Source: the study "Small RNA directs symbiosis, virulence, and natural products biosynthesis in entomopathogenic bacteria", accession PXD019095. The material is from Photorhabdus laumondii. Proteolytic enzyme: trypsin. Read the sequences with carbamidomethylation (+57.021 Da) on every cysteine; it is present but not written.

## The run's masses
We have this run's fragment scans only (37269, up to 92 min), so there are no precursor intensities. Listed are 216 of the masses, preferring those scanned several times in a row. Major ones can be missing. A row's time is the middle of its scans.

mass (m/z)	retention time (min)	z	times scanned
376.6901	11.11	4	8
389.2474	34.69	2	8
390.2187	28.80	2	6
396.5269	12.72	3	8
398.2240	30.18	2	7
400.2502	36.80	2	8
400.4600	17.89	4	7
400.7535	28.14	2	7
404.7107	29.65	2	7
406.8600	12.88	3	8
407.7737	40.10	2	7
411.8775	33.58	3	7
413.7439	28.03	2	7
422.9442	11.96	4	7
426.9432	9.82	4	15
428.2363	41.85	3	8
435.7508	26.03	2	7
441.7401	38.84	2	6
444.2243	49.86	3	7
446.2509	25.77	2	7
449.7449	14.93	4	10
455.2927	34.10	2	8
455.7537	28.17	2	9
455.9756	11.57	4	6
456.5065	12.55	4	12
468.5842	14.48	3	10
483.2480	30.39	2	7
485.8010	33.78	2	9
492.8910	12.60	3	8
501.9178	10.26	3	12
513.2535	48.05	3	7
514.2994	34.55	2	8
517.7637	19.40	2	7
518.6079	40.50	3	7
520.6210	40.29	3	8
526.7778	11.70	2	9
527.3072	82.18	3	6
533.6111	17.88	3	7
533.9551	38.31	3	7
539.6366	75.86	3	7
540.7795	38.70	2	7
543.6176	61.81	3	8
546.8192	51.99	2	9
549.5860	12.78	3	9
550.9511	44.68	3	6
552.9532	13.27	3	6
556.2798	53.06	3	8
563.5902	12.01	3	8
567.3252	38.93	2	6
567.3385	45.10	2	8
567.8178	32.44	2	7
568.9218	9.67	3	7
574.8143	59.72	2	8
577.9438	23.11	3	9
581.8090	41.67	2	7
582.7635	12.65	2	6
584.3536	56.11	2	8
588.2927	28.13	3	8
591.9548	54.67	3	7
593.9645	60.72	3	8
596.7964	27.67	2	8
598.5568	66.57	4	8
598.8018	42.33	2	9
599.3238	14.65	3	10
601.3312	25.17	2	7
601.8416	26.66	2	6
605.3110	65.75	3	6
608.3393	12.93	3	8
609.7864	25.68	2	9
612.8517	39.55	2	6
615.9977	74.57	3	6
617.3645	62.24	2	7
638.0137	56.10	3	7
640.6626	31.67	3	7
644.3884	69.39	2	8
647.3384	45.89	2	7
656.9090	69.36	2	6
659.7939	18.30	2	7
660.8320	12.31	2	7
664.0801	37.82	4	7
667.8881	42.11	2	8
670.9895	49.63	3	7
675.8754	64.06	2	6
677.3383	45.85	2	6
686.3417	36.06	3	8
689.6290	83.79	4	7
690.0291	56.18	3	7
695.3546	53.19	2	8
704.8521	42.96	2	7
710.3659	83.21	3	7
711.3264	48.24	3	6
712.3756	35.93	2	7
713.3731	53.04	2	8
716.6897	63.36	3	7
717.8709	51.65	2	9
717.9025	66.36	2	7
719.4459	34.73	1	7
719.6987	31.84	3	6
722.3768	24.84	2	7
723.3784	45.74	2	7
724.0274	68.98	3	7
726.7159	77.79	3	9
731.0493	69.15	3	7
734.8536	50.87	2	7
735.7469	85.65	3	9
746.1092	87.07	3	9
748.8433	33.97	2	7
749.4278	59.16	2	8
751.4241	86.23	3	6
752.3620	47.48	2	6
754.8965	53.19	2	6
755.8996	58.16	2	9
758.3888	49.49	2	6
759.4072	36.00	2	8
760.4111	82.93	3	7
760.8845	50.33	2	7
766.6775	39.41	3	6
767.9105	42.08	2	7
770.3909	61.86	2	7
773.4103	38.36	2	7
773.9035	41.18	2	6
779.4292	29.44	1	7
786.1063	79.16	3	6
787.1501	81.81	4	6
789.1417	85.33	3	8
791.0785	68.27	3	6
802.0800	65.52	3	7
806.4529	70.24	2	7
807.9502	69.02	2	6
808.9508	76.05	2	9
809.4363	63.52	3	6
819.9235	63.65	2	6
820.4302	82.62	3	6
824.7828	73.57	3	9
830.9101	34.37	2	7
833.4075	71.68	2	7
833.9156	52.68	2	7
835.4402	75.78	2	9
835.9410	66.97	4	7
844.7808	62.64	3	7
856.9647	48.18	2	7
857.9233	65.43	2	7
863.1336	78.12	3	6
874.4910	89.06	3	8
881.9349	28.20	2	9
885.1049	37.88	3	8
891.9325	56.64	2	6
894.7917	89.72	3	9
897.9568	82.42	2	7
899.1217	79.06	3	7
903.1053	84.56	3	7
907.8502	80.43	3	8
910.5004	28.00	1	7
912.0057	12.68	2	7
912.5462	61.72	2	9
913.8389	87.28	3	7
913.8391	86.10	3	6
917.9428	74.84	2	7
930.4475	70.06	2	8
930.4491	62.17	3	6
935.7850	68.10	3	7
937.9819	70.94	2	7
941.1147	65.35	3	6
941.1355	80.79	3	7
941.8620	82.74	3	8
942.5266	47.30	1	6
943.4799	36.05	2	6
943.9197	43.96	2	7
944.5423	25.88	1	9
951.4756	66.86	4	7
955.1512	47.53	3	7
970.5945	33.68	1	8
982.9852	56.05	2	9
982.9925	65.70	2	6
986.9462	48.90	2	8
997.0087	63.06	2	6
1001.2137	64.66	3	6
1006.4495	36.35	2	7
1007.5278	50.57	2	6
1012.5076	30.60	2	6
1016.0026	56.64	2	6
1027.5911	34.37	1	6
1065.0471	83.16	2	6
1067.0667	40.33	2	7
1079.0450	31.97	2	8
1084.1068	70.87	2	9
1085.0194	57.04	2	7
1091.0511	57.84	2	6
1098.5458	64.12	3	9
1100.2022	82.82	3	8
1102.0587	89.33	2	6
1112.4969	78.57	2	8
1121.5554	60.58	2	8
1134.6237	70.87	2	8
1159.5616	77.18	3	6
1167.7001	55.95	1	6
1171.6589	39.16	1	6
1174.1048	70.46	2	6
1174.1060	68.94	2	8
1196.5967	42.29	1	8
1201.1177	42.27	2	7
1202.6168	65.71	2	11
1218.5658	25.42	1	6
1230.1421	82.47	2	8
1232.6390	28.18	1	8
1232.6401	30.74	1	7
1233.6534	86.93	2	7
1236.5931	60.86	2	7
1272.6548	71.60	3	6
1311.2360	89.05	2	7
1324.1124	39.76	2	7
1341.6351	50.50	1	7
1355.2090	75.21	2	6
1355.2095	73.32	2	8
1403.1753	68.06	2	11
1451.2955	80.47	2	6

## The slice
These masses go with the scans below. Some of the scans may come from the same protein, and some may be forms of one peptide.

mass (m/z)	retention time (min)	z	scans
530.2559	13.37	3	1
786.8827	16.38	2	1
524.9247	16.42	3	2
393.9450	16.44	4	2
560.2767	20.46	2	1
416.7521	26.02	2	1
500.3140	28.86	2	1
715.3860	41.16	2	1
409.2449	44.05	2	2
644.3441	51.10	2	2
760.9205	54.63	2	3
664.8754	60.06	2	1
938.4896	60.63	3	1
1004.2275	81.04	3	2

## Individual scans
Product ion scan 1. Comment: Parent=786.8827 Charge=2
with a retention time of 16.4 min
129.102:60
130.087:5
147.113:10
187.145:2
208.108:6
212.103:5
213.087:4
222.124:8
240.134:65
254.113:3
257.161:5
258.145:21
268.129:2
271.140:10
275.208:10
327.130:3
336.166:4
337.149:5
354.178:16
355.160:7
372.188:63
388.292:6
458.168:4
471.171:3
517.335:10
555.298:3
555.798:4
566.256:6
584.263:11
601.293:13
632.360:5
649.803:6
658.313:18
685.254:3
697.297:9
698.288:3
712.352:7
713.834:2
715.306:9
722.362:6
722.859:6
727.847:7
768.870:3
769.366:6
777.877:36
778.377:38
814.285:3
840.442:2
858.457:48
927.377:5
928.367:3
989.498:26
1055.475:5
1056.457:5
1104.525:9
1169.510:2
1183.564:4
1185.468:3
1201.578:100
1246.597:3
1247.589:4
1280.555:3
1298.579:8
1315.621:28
Possible sequences:
#1 EKNPDMPEDELKK, confident
Source protein: Arginine--tRNA ligase (argS, Q7N565)
Annotated peaks: 147.113 -> y1 | 275.208 -> y2 | 388.292 -> y3 | 517.335 -> y4 | 632.360 -> y5 | 858.457 -> y7 | 989.498 -> y8 | 1104.525 -> y9 | 1201.578 -> y10 | 601.293 -> y10 2+ | 1315.621 -> y11 | 658.313 -> y11 2+ | 722.362 -> y12 2+ | 258.145 -> b2 | 372.188 -> b3 | 584.263 -> b5 | 715.306 -> b6 | 1185.468 -> b10 | 713.834 -> b12 2+ | 129.102 -> y1-H2O | 130.087 -> y1-NH3 | 840.442 -> y7-H2O | 1183.564 -> y10-H2O | 240.134 -> b2-H2O | 354.178 -> b3-H2O | 355.160 -> b3-NH3 | 566.256 -> b5-H2O | 697.297 -> b6-H2O | 698.288 -> b6-NH3 | 1280.555 -> b11-H2O | 777.877 -> p-H2O 2+ | 778.377 -> p-NH3 2+ | 212.103 -> NP internal | 213.087 -> PD internal | 327.130 -> NPD internal | 458.168 -> NPDM internal | 471.171 -> PEDE internal | 685.254 -> PDMPED internal | 712.352 -> PEDELK internal | 722.859 -> y12 2+ isotope

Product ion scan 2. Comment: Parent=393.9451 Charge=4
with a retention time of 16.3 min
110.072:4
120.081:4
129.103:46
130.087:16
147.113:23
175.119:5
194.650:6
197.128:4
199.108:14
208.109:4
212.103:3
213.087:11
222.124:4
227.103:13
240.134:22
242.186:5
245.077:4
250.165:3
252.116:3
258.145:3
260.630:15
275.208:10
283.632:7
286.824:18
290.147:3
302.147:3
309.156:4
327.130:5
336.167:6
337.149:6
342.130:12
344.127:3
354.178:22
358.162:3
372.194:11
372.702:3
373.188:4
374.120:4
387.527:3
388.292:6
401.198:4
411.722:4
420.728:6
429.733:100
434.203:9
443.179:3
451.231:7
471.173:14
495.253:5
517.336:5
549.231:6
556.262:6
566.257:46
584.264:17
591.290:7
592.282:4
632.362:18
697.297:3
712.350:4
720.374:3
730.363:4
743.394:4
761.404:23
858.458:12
Same neutral mass as scan 1, at another charge and at about the same time. The peaks in common include that scan's b2, b5, y1, y2, y3, y4, y5 and y7.
Possible sequences:
#1 EKNPDMPEDELKK, confident
Source protein: Arginine--tRNA ligase (argS, Q7N565)
Annotated peaks: 147.113 -> y1 | 275.208 -> y2 | 388.292 -> y3 | 194.650 -> y3 2+ | 517.336 -> y4 | 632.362 -> y5 | 761.404 -> y6 | 858.458 -> y7 | 429.733 -> y7 2+ | 286.824 -> y7 3+ | 495.253 -> y8 2+ | 401.198 -> y10 3+ | 258.145 -> b2 | 584.264 -> b5 | 358.162 -> b6 2+ | 129.103 -> y1-H2O | 130.087 -> y1-NH3 | 250.165 -> y4-H2O 2+ | 743.394 -> y6-H2O | 420.728 -> y7-H2O 2+ | 592.282 -> y10-H2O 2+ | 240.134 -> b2-H2O | 354.178 -> b3-H2O | 451.231 -> b4-H2O | 566.257 -> b5-H2O | 283.632 -> b5-H2O 2+ | 697.297 -> b6-H2O | 199.108 -> PE-CO internal | 212.103 -> NP internal | 213.087 -> PD internal | 227.103 -> PE internal | 242.186 -> LK internal | 245.077 -> ED internal | 327.130 -> NPD internal | 342.130 -> PED internal | 344.127 -> PDM internal | 374.120 -> EDE internal | 471.173 -> PEDE internal | 712.350 -> PEDELK internal

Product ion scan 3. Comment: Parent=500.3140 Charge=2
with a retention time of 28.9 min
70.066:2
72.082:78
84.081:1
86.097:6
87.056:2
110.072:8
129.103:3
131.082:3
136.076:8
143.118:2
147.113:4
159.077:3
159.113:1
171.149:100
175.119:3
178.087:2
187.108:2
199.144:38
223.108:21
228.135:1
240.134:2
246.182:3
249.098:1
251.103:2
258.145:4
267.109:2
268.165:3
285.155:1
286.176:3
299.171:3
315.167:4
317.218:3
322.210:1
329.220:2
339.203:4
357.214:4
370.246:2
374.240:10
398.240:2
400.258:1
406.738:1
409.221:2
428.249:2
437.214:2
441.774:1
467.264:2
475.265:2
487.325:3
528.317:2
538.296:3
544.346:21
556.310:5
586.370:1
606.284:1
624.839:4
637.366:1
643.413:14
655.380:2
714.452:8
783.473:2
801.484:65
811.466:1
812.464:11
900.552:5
Possible sequences:
#1 VVSAVGIGAVK, confident
Source protein: Arginine--tRNA ligase (argS, Q7N565)
Annotated peaks: 147.113 -> y1 | 246.182 -> y2 | 317.218 -> y3 | 374.240 -> y4 | 487.325 -> y5 | 544.346 -> y6 | 643.413 -> y7 | 322.210 -> y7 2+ | 714.452 -> y8 | 801.484 -> y9 | 900.552 -> y10 | 199.144 -> b2 | 286.176 -> b3 | 357.214 -> b4 | 129.103 -> y1-H2O | 783.473 -> y9-H2O | 441.774 -> y10-H2O 2+ | 268.165 -> b3-H2O | 339.203 -> b4-H2O | 171.149 -> a2 | 329.220 -> a4 | 131.082 -> SA-CO internal | 159.077 -> SA internal | 159.113 -> VS-CO internal | 187.108 -> VS internal | 228.135 -> AVG internal | 240.134 -> VSA-H2O internal | 258.145 -> VSA internal | 299.171 -> GIGA internal | 315.167 -> SAVG internal | 72.082 -> immonium V | 84.081 -> immonium K-NH3 | 86.097 -> immonium L/I

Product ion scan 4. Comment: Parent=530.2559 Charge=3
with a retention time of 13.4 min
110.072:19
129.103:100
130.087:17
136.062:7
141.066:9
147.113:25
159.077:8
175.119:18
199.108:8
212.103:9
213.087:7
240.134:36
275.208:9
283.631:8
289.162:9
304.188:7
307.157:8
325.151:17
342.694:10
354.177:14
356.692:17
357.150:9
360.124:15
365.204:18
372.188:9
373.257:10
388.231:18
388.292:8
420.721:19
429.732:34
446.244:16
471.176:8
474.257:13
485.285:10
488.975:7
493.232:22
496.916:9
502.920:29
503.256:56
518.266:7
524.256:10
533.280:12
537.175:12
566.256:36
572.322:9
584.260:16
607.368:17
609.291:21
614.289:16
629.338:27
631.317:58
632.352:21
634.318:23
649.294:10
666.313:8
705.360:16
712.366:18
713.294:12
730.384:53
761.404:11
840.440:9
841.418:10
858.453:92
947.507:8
Compared with scan 2, this peptide measures about 15.99 Da heavier. The peaks in common include that scan's y1, y2, y3, y6, y7 and y7 2+. Shifted by that mass, divided by the ion's charge: scan 2's y8 2+ to 503.256.
Possible sequences:
#1 EKNPDM[Oxidation]PEDELKK, confident
Source protein: Arginine--tRNA ligase (argS, Q7N565)
Annotated peaks: 147.113 -> y1 | 275.208 -> y2 | 388.292 -> y3 | 761.404 -> y6 | 858.453 -> y7 | 429.732 -> y7 2+ | 503.256 -> y8 2+ | 609.291 -> y10 2+ | 666.313 -> y11 2+ | 372.188 -> b3 | 129.103 -> y1-H2O | 130.087 -> y1-NH3 | 840.440 -> y7-H2O | 634.318 -> y11-CH4SO 2+ | 240.134 -> b2-H2O | 354.177 -> b3-H2O | 566.256 -> b5-H2O | 283.631 -> b5-H2O 2+ | 713.294 -> b6-H2O | 357.150 -> b6-H2O 2+ | 524.256 -> p-H2O 3+ | 212.103 -> NP internal | 213.087 -> PD internal | 360.124 -> PDM[Oxidation] internal | 471.176 -> PEDE internal | 584.260 -> PEDEL internal
Likely interfering peptide: RIASGSGTQVQDVNR (3+), giving 175.119 -> y1 | 289.162 -> y2 | 388.231 -> y3 | 485.285 -> b5 | 572.322 -> b6 | 629.338 -> b7 | 631.317 -> y5 | 730.384 -> b8

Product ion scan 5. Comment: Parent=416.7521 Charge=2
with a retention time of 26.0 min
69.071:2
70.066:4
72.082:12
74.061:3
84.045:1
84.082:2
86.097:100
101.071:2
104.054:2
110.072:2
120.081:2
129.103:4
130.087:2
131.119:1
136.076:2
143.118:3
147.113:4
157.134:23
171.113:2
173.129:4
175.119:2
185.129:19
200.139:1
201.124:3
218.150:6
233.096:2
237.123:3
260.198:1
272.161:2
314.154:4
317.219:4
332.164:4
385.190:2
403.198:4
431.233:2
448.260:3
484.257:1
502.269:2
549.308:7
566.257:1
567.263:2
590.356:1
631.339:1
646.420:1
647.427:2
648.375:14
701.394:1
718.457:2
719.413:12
Possible sequences:
#1 IAVTMVAK, confident
Source protein: Type II toxin-antitoxin system RelB/DinJ family antitoxin (GPY51_09405, A0A6L9JMS9)
Annotated peaks: 147.113 -> y1 | 218.150 -> y2 | 317.219 -> y3 | 448.260 -> y4 | 549.308 -> y5 | 648.375 -> y6 | 719.413 -> y7 | 185.129 -> b2 | 129.103 -> y1-H2O | 130.087 -> y1-NH3 | 200.139 -> y2-H2O | 201.124 -> y2-NH3 | 431.233 -> y4-NH3 | 157.134 -> a2 | 143.118 -> AV-CO internal | 171.113 -> AV internal | 233.096 -> TM internal | 272.161 -> AVT internal | 314.154 -> VTM-H2O internal | 332.164 -> VTM internal | 403.198 -> AVTM internal | 72.082 -> immonium V | 74.061 -> immonium T | 84.082 -> immonium K-NH3 | 86.097 -> immonium L/I | 104.054 -> immonium M

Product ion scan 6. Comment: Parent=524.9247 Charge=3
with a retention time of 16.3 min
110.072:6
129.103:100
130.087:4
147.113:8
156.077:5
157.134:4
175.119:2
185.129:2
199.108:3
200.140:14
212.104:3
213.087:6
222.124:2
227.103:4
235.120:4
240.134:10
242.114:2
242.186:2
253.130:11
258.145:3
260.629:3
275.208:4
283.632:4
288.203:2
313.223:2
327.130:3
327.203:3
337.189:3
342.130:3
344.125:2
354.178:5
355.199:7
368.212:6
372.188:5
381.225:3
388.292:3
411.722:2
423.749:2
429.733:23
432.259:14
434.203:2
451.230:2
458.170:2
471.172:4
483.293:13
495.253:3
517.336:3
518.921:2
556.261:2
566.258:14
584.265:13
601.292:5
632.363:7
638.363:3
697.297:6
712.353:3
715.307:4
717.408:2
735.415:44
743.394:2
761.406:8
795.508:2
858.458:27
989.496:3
Same neutral mass as scan 2, at another charge and at about the same time. Recurring here: that scan's y2, y3, y4, y5, y6, y7, y7 2+ and y8 2+.
Possible sequences:
#1 EKNPDMPEDELKK, confident
Source protein: Arginine--tRNA ligase (argS, Q7N565)
Annotated peaks: 147.113 -> y1 | 275.208 -> y2 | 388.292 -> y3 | 517.336 -> y4 | 632.363 -> y5 | 761.406 -> y6 | 858.458 -> y7 | 429.733 -> y7 2+ | 989.496 -> y8 | 495.253 -> y8 2+ | 601.292 -> y10 2+ | 258.145 -> b2 | 372.188 -> b3 | 584.265 -> b5 | 715.307 -> b6 | 129.103 -> y1-H2O | 130.087 -> y1-NH3 | 743.394 -> y6-H2O | 240.134 -> b2-H2O | 354.178 -> b3-H2O | 451.230 -> b4-H2O | 566.258 -> b5-H2O | 283.632 -> b5-H2O 2+ | 697.297 -> b6-H2O | 518.921 -> p-H2O 3+ | 327.130 -> NPD internal | 342.130 -> PED internal | 344.125 -> PDM internal | 458.170 -> NPDM internal | 471.172 -> PEDE internal | 712.353 -> PEDELK internal

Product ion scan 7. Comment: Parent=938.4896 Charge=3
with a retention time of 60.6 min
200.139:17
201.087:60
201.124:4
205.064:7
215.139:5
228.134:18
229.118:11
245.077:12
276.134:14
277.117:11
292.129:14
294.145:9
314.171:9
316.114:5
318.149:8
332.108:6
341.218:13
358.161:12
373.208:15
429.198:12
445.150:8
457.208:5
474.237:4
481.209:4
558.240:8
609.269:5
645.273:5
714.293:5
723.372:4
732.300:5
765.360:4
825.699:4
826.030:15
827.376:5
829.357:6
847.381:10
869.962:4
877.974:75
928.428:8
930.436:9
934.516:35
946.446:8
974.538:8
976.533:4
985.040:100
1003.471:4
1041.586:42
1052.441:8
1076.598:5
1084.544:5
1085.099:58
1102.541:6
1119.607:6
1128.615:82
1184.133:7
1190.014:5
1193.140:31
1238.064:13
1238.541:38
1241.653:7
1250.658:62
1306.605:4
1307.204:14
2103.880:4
Possible sequences:
#1 AEIDESSLTLPVILNEDREQTLATR, probable
Source protein: Arginine--tRNA ligase (argS, Q7N565)
Annotated peaks: 974.538 -> y8 | 723.372 -> y12 2+ | 877.974 -> y15 2+ | 934.516 -> y16 2+ | 985.040 -> y17 2+ | 1041.586 -> y18 2+ | 1085.099 -> y19 2+ | 1128.615 -> y20 2+ | 1193.140 -> y21 2+ | 1250.658 -> y22 2+ | 201.087 -> b2 | 314.171 -> b3 | 429.198 -> b4 | 558.240 -> b5 | 645.273 -> b6 | 732.300 -> b7 | 946.446 -> b9 | 976.533 -> y17-NH3 2+ | 1119.607 -> y20-H2O 2+ | 1184.133 -> y21-H2O 2+ | 1241.653 -> y22-H2O 2+ | 714.293 -> b7-H2O | 827.376 -> b8-H2O | 928.428 -> b9-H2O | 200.139 -> LN-CO internal | 201.124 -> SL internal | 215.139 -> LT internal | 228.134 -> LN internal | 229.118 -> ID internal | 245.077 -> DE internal | 332.108 -> DES internal | 341.218 -> ILN internal | 358.161 -> EID internal
Likely interfering peptide: ATGTSTDNVVGVGM[Oxidation]IYQF (2+), giving 294.145 -> y2 | 457.208 -> y3 | 847.381 -> b9 | 930.436 -> y8 | 1003.471 -> b11 | 1102.541 -> b12 | 1306.605 -> b14

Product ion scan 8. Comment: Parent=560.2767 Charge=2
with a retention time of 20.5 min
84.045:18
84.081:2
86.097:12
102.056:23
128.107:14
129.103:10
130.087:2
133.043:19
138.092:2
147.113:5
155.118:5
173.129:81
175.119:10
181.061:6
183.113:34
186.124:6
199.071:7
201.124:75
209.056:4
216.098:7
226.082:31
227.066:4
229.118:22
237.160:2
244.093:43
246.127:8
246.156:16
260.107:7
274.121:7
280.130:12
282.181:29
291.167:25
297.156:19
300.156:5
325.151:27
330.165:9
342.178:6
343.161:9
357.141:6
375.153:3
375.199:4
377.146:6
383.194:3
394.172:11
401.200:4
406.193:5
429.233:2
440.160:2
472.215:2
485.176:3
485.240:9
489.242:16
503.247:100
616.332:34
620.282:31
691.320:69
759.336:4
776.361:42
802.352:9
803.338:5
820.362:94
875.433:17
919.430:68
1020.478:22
Possible sequences:
#1 VTVEAMNEAR, confident
Source protein: Type II toxin-antitoxin system RelB/DinJ family antitoxin (GPY51_09405, A0A6L9JMS9)
Annotated peaks: 175.119 -> y1 | 246.156 -> y2 | 375.199 -> y3 | 489.242 -> y4 | 620.282 -> y5 | 691.320 -> y6 | 820.362 -> y7 | 919.430 -> y8 | 1020.478 -> y9 | 201.124 -> b2 | 429.233 -> b4 | 472.215 -> y4-NH3 | 802.352 -> y7-H2O | 803.338 -> y7-NH3 | 183.113 -> b2-H2O | 282.181 -> b3-H2O | 173.129 -> a2 | 229.118 -> VE internal | 300.156 -> VEA internal | 330.165 -> TVE internal | 401.200 -> TVEA internal | 84.045 -> immonium E-H2O | 102.056 -> immonium E
Likely interfering peptide: ENVCLPDGSK (2+), giving 147.113 -> y1 | 244.093 -> b2 | 291.167 -> y3 | 343.161 -> b3 | 406.193 -> y4 | 503.247 -> y5 | 616.332 -> y6 | 776.361 -> y7 | 875.433 -> y8

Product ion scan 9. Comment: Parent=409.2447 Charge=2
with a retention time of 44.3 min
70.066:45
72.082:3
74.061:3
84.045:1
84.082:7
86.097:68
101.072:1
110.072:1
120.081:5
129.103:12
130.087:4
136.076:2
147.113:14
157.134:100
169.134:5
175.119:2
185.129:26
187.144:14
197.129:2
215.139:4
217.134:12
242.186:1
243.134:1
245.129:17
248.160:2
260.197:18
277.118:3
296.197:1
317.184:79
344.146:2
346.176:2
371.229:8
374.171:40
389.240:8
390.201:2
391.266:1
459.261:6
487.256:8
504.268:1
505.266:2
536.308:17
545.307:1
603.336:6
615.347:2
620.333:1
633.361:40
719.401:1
Possible sequences:
#1 ALPFEIK, confident
Source protein: Type II toxin-antitoxin system RelB/DinJ family antitoxin (GPY51_09405, A0A6L9JMS9)
Annotated peaks: 147.113 -> y1 | 260.197 -> y2 | 389.240 -> y3 | 536.308 -> y4 | 633.361 -> y5 | 317.184 -> y5 2+ | 185.129 -> b2 | 129.103 -> y1-H2O | 130.087 -> y1-NH3 | 242.186 -> y2-H2O | 371.229 -> y3-H2O | 615.347 -> y5-H2O | 157.134 -> a2 | 215.139 -> EI-CO internal | 217.134 -> PF-CO internal | 243.134 -> EI internal | 245.129 -> PF internal | 277.118 -> FE internal | 374.171 -> PFE internal | 390.201 -> FEI internal | 487.256 -> LPFE internal | 70.066 -> immonium P | 84.045 -> immonium E-H2O | 84.082 -> immonium K-NH3 | 86.097 -> immonium L/I | 120.081 -> immonium F

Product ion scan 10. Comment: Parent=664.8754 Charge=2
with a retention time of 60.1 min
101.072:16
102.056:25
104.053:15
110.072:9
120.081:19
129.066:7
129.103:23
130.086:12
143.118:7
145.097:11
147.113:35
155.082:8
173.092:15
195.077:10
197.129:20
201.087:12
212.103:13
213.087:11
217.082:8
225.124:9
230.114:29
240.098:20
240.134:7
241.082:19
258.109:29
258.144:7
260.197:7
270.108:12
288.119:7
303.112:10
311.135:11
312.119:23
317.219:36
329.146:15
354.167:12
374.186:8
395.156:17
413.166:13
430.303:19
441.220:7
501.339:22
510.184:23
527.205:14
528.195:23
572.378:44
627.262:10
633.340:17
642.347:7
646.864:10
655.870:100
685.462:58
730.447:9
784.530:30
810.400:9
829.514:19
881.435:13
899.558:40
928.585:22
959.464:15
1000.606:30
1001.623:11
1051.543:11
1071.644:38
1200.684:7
Possible sequences:
#1 QEATDVLAAIGIK, confident
Source protein: Type II toxin-antitoxin system RelB/DinJ family antitoxin (GPY51_09405, A0A6L9JMS9)
Annotated peaks: 147.113 -> y1 | 260.197 -> y2 | 317.219 -> y3 | 430.303 -> y4 | 501.339 -> y5 | 572.378 -> y6 | 685.462 -> y7 | 784.530 -> y8 | 899.558 -> y9 | 1000.606 -> y10 | 1071.644 -> y11 | 1200.684 -> y12 | 258.109 -> b2 | 329.146 -> b3 | 129.103 -> y1-H2O | 130.086 -> y1-NH3 | 240.098 -> b2-H2O | 241.082 -> b2-NH3 | 311.135 -> b3-H2O | 312.119 -> b3-NH3 | 413.166 -> b4-NH3 | 528.195 -> b5-NH3 | 627.262 -> b6-NH3 | 810.400 -> b8-H2O | 881.435 -> b9-H2O | 1051.543 -> b11-H2O | 101.072 -> a1 | 230.114 -> a2 | 655.870 -> p-H2O 2+ | 145.097 -> AT-CO internal | 155.082 -> AT-H2O internal | 173.092 -> AT internal | 201.087 -> EA internal | 217.082 -> TD internal | 270.108 -> ATD-H2O internal | 288.119 -> ATD internal | 102.056 -> immonium E | 1001.623 -> y10 isotope

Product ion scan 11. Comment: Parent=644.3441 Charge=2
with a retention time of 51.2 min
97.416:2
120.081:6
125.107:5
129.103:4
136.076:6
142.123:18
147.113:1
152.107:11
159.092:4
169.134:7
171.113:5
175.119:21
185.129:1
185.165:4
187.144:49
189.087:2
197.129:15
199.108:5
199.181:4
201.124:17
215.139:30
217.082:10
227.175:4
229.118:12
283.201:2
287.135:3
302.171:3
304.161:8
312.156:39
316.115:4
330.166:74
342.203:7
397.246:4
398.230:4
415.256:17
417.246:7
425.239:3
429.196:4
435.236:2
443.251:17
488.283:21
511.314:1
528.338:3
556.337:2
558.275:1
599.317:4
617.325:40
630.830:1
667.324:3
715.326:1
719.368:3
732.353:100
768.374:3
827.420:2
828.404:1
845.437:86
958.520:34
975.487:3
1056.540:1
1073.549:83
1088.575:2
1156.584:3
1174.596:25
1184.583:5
Possible sequences:
#1 LTDLLDEAIER, confident
Source protein: Arginine--tRNA ligase (argS, Q7N565)
Annotated peaks: 175.119 -> y1 | 304.161 -> y2 | 417.246 -> y3 | 488.283 -> y4 | 617.325 -> y5 | 732.353 -> y6 | 845.437 -> y7 | 958.520 -> y8 | 1073.549 -> y9 | 1174.596 -> y10 | 215.139 -> b2 | 330.166 -> b3 | 443.251 -> b4 | 556.337 -> b5 | 287.135 -> y2-NH3 | 599.317 -> y5-H2O | 715.326 -> y6-NH3 | 827.420 -> y7-H2O | 828.404 -> y7-NH3 | 1156.584 -> y10-H2O | 197.129 -> b2-H2O | 312.156 -> b3-H2O | 425.239 -> b4-H2O | 187.144 -> a2 | 302.171 -> a3 | 415.256 -> a4 | 528.338 -> a5 | 185.129 -> AI internal | 189.087 -> TD-CO internal | 199.181 -> LL-CO internal | 201.124 -> DL-CO internal | 217.082 -> TD internal | 227.175 -> LL internal | 229.118 -> DL internal | 316.115 -> DEA internal | 342.203 -> DLL internal | 429.196 -> LDEA internal

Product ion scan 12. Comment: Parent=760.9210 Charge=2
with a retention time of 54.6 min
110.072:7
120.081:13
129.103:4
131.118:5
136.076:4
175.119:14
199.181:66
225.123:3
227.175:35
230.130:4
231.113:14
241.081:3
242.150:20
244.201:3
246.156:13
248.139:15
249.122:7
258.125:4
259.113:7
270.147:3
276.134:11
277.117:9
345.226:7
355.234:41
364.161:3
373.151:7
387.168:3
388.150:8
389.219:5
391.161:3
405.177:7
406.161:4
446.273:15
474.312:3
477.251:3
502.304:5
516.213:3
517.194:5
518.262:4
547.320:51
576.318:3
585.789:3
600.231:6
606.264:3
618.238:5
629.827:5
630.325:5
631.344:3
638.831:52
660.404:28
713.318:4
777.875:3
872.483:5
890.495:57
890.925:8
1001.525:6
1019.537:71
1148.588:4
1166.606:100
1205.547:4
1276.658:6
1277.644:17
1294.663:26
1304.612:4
Possible sequences:
#1 LLQFEETITTVAR, confident
Source protein: Arginine--tRNA ligase (argS, Q7N565)
Annotated peaks: 175.119 -> y1 | 246.156 -> y2 | 345.226 -> y3 | 446.273 -> y4 | 547.320 -> y5 | 660.404 -> y6 | 890.495 -> y8 | 1019.537 -> y9 | 1166.606 -> y10 | 1294.663 -> y11 | 227.175 -> b2 | 355.234 -> b3 | 502.304 -> b4 | 631.344 -> b5 | 872.483 -> y8-H2O | 1001.525 -> y9-H2O | 1148.588 -> y10-H2O | 1276.658 -> y11-H2O | 1277.644 -> y11-NH3 | 638.831 -> y11-H2O 2+ | 199.181 -> a2 | 474.312 -> a4 | 242.150 -> LQ internal | 248.139 -> QF-CO internal | 249.122 -> FE-CO internal | 259.113 -> FE-H2O internal | 276.134 -> QF internal | 277.117 -> FE internal | 387.168 -> QFE-H2O internal | 388.150 -> FEE-H2O internal | 389.219 -> LQF internal | 405.177 -> QFE internal | 406.161 -> FEE internal | 518.262 -> LQFE internal | 120.081 -> immonium F

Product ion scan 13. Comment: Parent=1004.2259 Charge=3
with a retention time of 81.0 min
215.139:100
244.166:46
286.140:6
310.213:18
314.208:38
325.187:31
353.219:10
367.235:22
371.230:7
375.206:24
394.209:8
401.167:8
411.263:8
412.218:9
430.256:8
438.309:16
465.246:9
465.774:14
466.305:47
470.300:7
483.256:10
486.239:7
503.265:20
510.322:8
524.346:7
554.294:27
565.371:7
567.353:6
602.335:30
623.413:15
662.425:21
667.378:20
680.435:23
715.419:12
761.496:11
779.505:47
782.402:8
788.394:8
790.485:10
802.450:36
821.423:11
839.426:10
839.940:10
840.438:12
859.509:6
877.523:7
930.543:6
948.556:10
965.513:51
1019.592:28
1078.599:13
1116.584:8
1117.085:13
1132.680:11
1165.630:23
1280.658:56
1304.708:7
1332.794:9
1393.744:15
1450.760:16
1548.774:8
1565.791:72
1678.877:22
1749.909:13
Possible sequences: not identified

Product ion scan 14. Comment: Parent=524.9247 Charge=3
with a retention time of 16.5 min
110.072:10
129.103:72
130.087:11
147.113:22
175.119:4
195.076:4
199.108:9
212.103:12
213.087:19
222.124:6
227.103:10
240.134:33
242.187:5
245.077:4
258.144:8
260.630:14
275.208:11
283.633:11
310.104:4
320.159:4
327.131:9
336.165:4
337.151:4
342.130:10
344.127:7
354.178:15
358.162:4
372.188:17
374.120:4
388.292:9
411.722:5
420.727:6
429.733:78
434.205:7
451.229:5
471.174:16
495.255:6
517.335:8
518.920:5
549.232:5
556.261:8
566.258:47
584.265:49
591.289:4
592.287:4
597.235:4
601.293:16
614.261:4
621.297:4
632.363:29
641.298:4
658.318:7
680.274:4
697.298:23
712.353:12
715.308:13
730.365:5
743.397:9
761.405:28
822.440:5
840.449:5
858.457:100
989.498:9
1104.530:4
Same precursor as scan 6 and at about the same time. The peaks in common include scan 6's y4, y5, y6, y7, y7 2+, y8, y8 2+ and y10 2+.
Possible sequences:
#1 EKNPDMPEDELKK, confident
Source protein: Arginine--tRNA ligase (argS, Q7N565)
Annotated peaks: 147.113 -> y1 | 275.208 -> y2 | 388.292 -> y3 | 517.335 -> y4 | 632.363 -> y5 | 761.405 -> y6 | 858.457 -> y7 | 429.733 -> y7 2+ | 989.498 -> y8 | 495.255 -> y8 2+ | 1104.530 -> y9 | 601.293 -> y10 2+ | 658.318 -> y11 2+ | 258.144 -> b2 | 372.188 -> b3 | 584.265 -> b5 | 715.308 -> b6 | 129.103 -> y1-H2O | 130.087 -> y1-NH3 | 743.397 -> y6-H2O | 840.449 -> y7-H2O | 420.727 -> y7-H2O 2+ | 592.287 -> y10-H2O 2+ | 240.134 -> b2-H2O | 354.178 -> b3-H2O | 451.229 -> b4-H2O | 566.258 -> b5-H2O | 283.633 -> b5-H2O 2+ | 697.298 -> b6-H2O | 518.920 -> p-H2O 3+ | 199.108 -> PE-CO internal | 212.103 -> NP internal | 213.087 -> PD internal | 227.103 -> PE internal | 242.187 -> LK internal | 245.077 -> ED internal | 327.131 -> NPD internal | 342.130 -> PED internal | 344.127 -> PDM internal | 358.162 -> DEL internal | 374.120 -> EDE internal | 471.174 -> PEDE internal | 712.353 -> PEDELK internal

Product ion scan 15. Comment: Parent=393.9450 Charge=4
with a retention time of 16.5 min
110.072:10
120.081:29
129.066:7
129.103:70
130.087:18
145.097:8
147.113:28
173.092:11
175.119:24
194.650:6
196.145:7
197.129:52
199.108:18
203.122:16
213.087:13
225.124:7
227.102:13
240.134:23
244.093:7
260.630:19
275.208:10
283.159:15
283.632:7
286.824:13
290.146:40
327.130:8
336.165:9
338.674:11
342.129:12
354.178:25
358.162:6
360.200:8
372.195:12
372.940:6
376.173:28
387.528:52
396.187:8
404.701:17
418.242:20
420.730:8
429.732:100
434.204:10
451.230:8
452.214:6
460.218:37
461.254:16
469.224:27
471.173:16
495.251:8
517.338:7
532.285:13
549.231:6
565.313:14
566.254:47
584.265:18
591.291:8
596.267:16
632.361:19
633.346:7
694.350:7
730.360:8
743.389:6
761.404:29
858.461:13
Same neutral mass as scan 1, at another charge and at about the same time. The peaks in common include scan 1's b3, b5, y1, y2, y4, y5 and y7.
Possible sequences:
#1 EKNPDMPEDELKK, confident
Source protein: Arginine--tRNA ligase (argS, Q7N565)
Annotated peaks: 147.113 -> y1 | 275.208 -> y2 | 194.650 -> y3 2+ | 517.338 -> y4 | 632.361 -> y5 | 761.404 -> y6 | 858.461 -> y7 | 429.732 -> y7 2+ | 286.824 -> y7 3+ | 495.251 -> y8 2+ | 372.195 -> b3 | 584.265 -> b5 | 358.162 -> b6 2+ | 129.103 -> y1-H2O | 130.087 -> y1-NH3 | 743.389 -> y6-H2O | 420.730 -> y7-H2O 2+ | 240.134 -> b2-H2O | 354.178 -> b3-H2O | 451.230 -> b4-H2O | 452.214 -> b4-NH3 | 566.254 -> b5-H2O | 283.632 -> b5-H2O 2+ | 327.130 -> NPD internal | 342.129 -> PED internal | 471.173 -> PEDE internal

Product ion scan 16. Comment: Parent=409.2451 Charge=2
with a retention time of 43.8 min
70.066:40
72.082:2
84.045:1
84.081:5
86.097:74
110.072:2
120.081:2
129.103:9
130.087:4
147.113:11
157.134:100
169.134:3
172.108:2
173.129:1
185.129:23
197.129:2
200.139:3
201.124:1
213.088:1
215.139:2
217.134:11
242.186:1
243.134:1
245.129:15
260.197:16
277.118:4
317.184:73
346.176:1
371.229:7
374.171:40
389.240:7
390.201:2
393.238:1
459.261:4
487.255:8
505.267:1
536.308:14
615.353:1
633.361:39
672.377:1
The same precursor as scan 9 and at about the same time. Shared peaks include scan 9's b2, y1, y2, y3, y4, y5 and y5 2+.
Possible sequences:
#1 ALPFEIK, confident
Source protein: Type II toxin-antitoxin system RelB/DinJ family antitoxin (GPY51_09405, A0A6L9JMS9)
Annotated peaks: 147.113 -> y1 | 260.197 -> y2 | 389.240 -> y3 | 536.308 -> y4 | 633.361 -> y5 | 317.184 -> y5 2+ | 185.129 -> b2 | 129.103 -> y1-H2O | 130.087 -> y1-NH3 | 242.186 -> y2-H2O | 371.229 -> y3-H2O | 615.353 -> y5-H2O | 157.134 -> a2 | 215.139 -> EI-CO internal | 217.134 -> PF-CO internal | 243.134 -> EI internal | 245.129 -> PF internal | 277.118 -> FE internal | 374.171 -> PFE internal | 390.201 -> FEI internal | 487.255 -> LPFE internal | 70.066 -> immonium P | 84.045 -> immonium E-H2O | 84.081 -> immonium K-NH3 | 86.097 -> immonium L/I | 120.081 -> immonium F

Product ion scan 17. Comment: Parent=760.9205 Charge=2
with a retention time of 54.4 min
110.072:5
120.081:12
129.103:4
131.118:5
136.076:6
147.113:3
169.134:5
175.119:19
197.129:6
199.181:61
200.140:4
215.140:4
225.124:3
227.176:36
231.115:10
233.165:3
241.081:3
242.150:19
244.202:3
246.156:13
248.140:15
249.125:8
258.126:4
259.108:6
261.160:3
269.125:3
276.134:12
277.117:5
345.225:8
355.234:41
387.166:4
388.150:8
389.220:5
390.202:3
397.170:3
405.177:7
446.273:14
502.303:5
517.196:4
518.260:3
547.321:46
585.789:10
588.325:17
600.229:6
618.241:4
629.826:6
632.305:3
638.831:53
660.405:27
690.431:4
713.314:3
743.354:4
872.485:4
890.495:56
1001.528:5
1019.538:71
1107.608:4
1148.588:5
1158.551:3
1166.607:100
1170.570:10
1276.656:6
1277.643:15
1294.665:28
Same precursor as scan 12 and at about the same time. The peaks in common include scan 12's y3, y4, y5, y6, y8, y9, y10 and y11.
Possible sequences:
#1 LLQFEETITTVAR, confident
Source protein: Arginine--tRNA ligase (argS, Q7N565)
Annotated peaks: 175.119 -> y1 | 246.156 -> y2 | 345.225 -> y3 | 446.273 -> y4 | 547.321 -> y5 | 660.405 -> y6 | 890.495 -> y8 | 1019.538 -> y9 | 1166.607 -> y10 | 1294.665 -> y11 | 227.176 -> b2 | 355.234 -> b3 | 502.303 -> b4 | 872.485 -> y8-H2O | 1001.528 -> y9-H2O | 1148.588 -> y10-H2O | 1276.656 -> y11-H2O | 1277.643 -> y11-NH3 | 638.831 -> y11-H2O 2+ | 199.181 -> a2 | 197.129 -> TI-H2O internal | 215.140 -> TI internal | 242.150 -> LQ internal | 248.140 -> QF-CO internal | 249.125 -> FE-CO internal | 259.108 -> FE-H2O internal | 276.134 -> QF internal | 277.117 -> FE internal | 387.166 -> QFE-H2O internal | 389.220 -> LQF internal | 405.177 -> QFE internal | 518.260 -> LQFE internal | 120.081 -> immonium F

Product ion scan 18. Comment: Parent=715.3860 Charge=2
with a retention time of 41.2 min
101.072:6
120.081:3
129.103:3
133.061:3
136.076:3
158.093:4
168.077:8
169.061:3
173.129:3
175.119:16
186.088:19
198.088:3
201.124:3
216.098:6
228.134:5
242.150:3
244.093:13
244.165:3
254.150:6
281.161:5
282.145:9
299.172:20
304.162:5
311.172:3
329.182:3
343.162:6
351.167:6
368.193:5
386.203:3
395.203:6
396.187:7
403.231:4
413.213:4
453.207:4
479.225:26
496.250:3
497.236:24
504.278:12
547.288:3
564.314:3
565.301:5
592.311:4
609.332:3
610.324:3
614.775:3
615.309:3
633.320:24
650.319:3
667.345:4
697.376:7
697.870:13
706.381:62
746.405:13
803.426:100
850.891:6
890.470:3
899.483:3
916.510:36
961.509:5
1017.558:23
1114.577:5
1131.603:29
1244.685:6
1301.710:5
Possible sequences:
#1 QGLNTLGIETVER, confident
Source protein: Arginine--tRNA ligase (argS, Q7N565)
Annotated peaks: 175.119 -> y1 | 304.162 -> y2 | 403.231 -> y3 | 504.278 -> y4 | 633.320 -> y5 | 746.405 -> y6 | 803.426 -> y7 | 916.510 -> y8 | 1017.558 -> y9 | 1131.603 -> y10 | 1244.685 -> y11 | 1301.710 -> y12 | 186.088 -> b2 | 299.172 -> b3 | 413.213 -> b4 | 386.203 -> y3-NH3 | 615.309 -> y5-H2O | 899.483 -> y8-NH3 | 1114.577 -> y10-NH3 | 168.077 -> b2-H2O | 169.061 -> b2-NH3 | 281.161 -> b3-H2O | 282.145 -> b3-NH3 | 395.203 -> b4-H2O | 396.187 -> b4-NH3 | 496.250 -> b5-H2O | 497.236 -> b5-NH3 | 609.332 -> b6-H2O | 610.324 -> b6-NH3 | 667.345 -> b7-NH3 | 101.072 -> a1 | 158.093 -> a2 | 706.381 -> p-H2O 2+ | 173.129 -> TV-CO internal | 198.088 -> NT-H2O internal | 201.124 -> TV internal | 216.098 -> NT internal | 228.134 -> LN internal | 311.172 -> LNT-H2O internal | 329.182 -> LNT internal

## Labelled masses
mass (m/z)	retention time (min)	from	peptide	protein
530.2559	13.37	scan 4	EKNPDM[Oxidation]PEDELKK	argS
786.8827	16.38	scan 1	EKNPDMPEDELKK	argS
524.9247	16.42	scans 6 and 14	EKNPDMPEDELKK	argS
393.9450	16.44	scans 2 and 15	EKNPDMPEDELKK	argS
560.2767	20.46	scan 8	VTVEAMNEAR	Type II toxin-antitoxin system RelB/DinJ family antitoxin (A0A6L9JMS9)
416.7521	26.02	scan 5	IAVTMVAK	Type II toxin-antitoxin system RelB/DinJ family antitoxin (A0A6L9JMS9)
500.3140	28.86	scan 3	VVSAVGIGAVK	argS
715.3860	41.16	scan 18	QGLNTLGIETVER	argS
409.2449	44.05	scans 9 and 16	ALPFEIK	Type II toxin-antitoxin system RelB/DinJ family antitoxin (A0A6L9JMS9)
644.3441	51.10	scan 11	LTDLLDEAIER	argS
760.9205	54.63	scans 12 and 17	LLQFEETITTVAR	argS
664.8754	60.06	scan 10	QEATDVLAAIGIK	Type II toxin-antitoxin system RelB/DinJ family antitoxin (A0A6L9JMS9)
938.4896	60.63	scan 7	AEIDESSLTLPVILNEDREQTLATR	argS
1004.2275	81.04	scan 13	unassigned	-

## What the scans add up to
- Scans 1, 2, 3, 4, 6, 7, 11, 12, 14, 15, 17 and 18: 6 peptides of Arginine--tRNA ligase (argS, Q7N565). These scans cover residues 390-400, 407-430, 474-511 and 563-575 of its 576 residues.
- Scans 5, 8, 9, 10 and 16: 4 peptides of Type II toxin-antitoxin system RelB/DinJ family antitoxin (GPY51_09405, A0A6L9JMS9). These scans cover residues 17-29, 36-43, 46-52 and 58-67 of its 90 residues.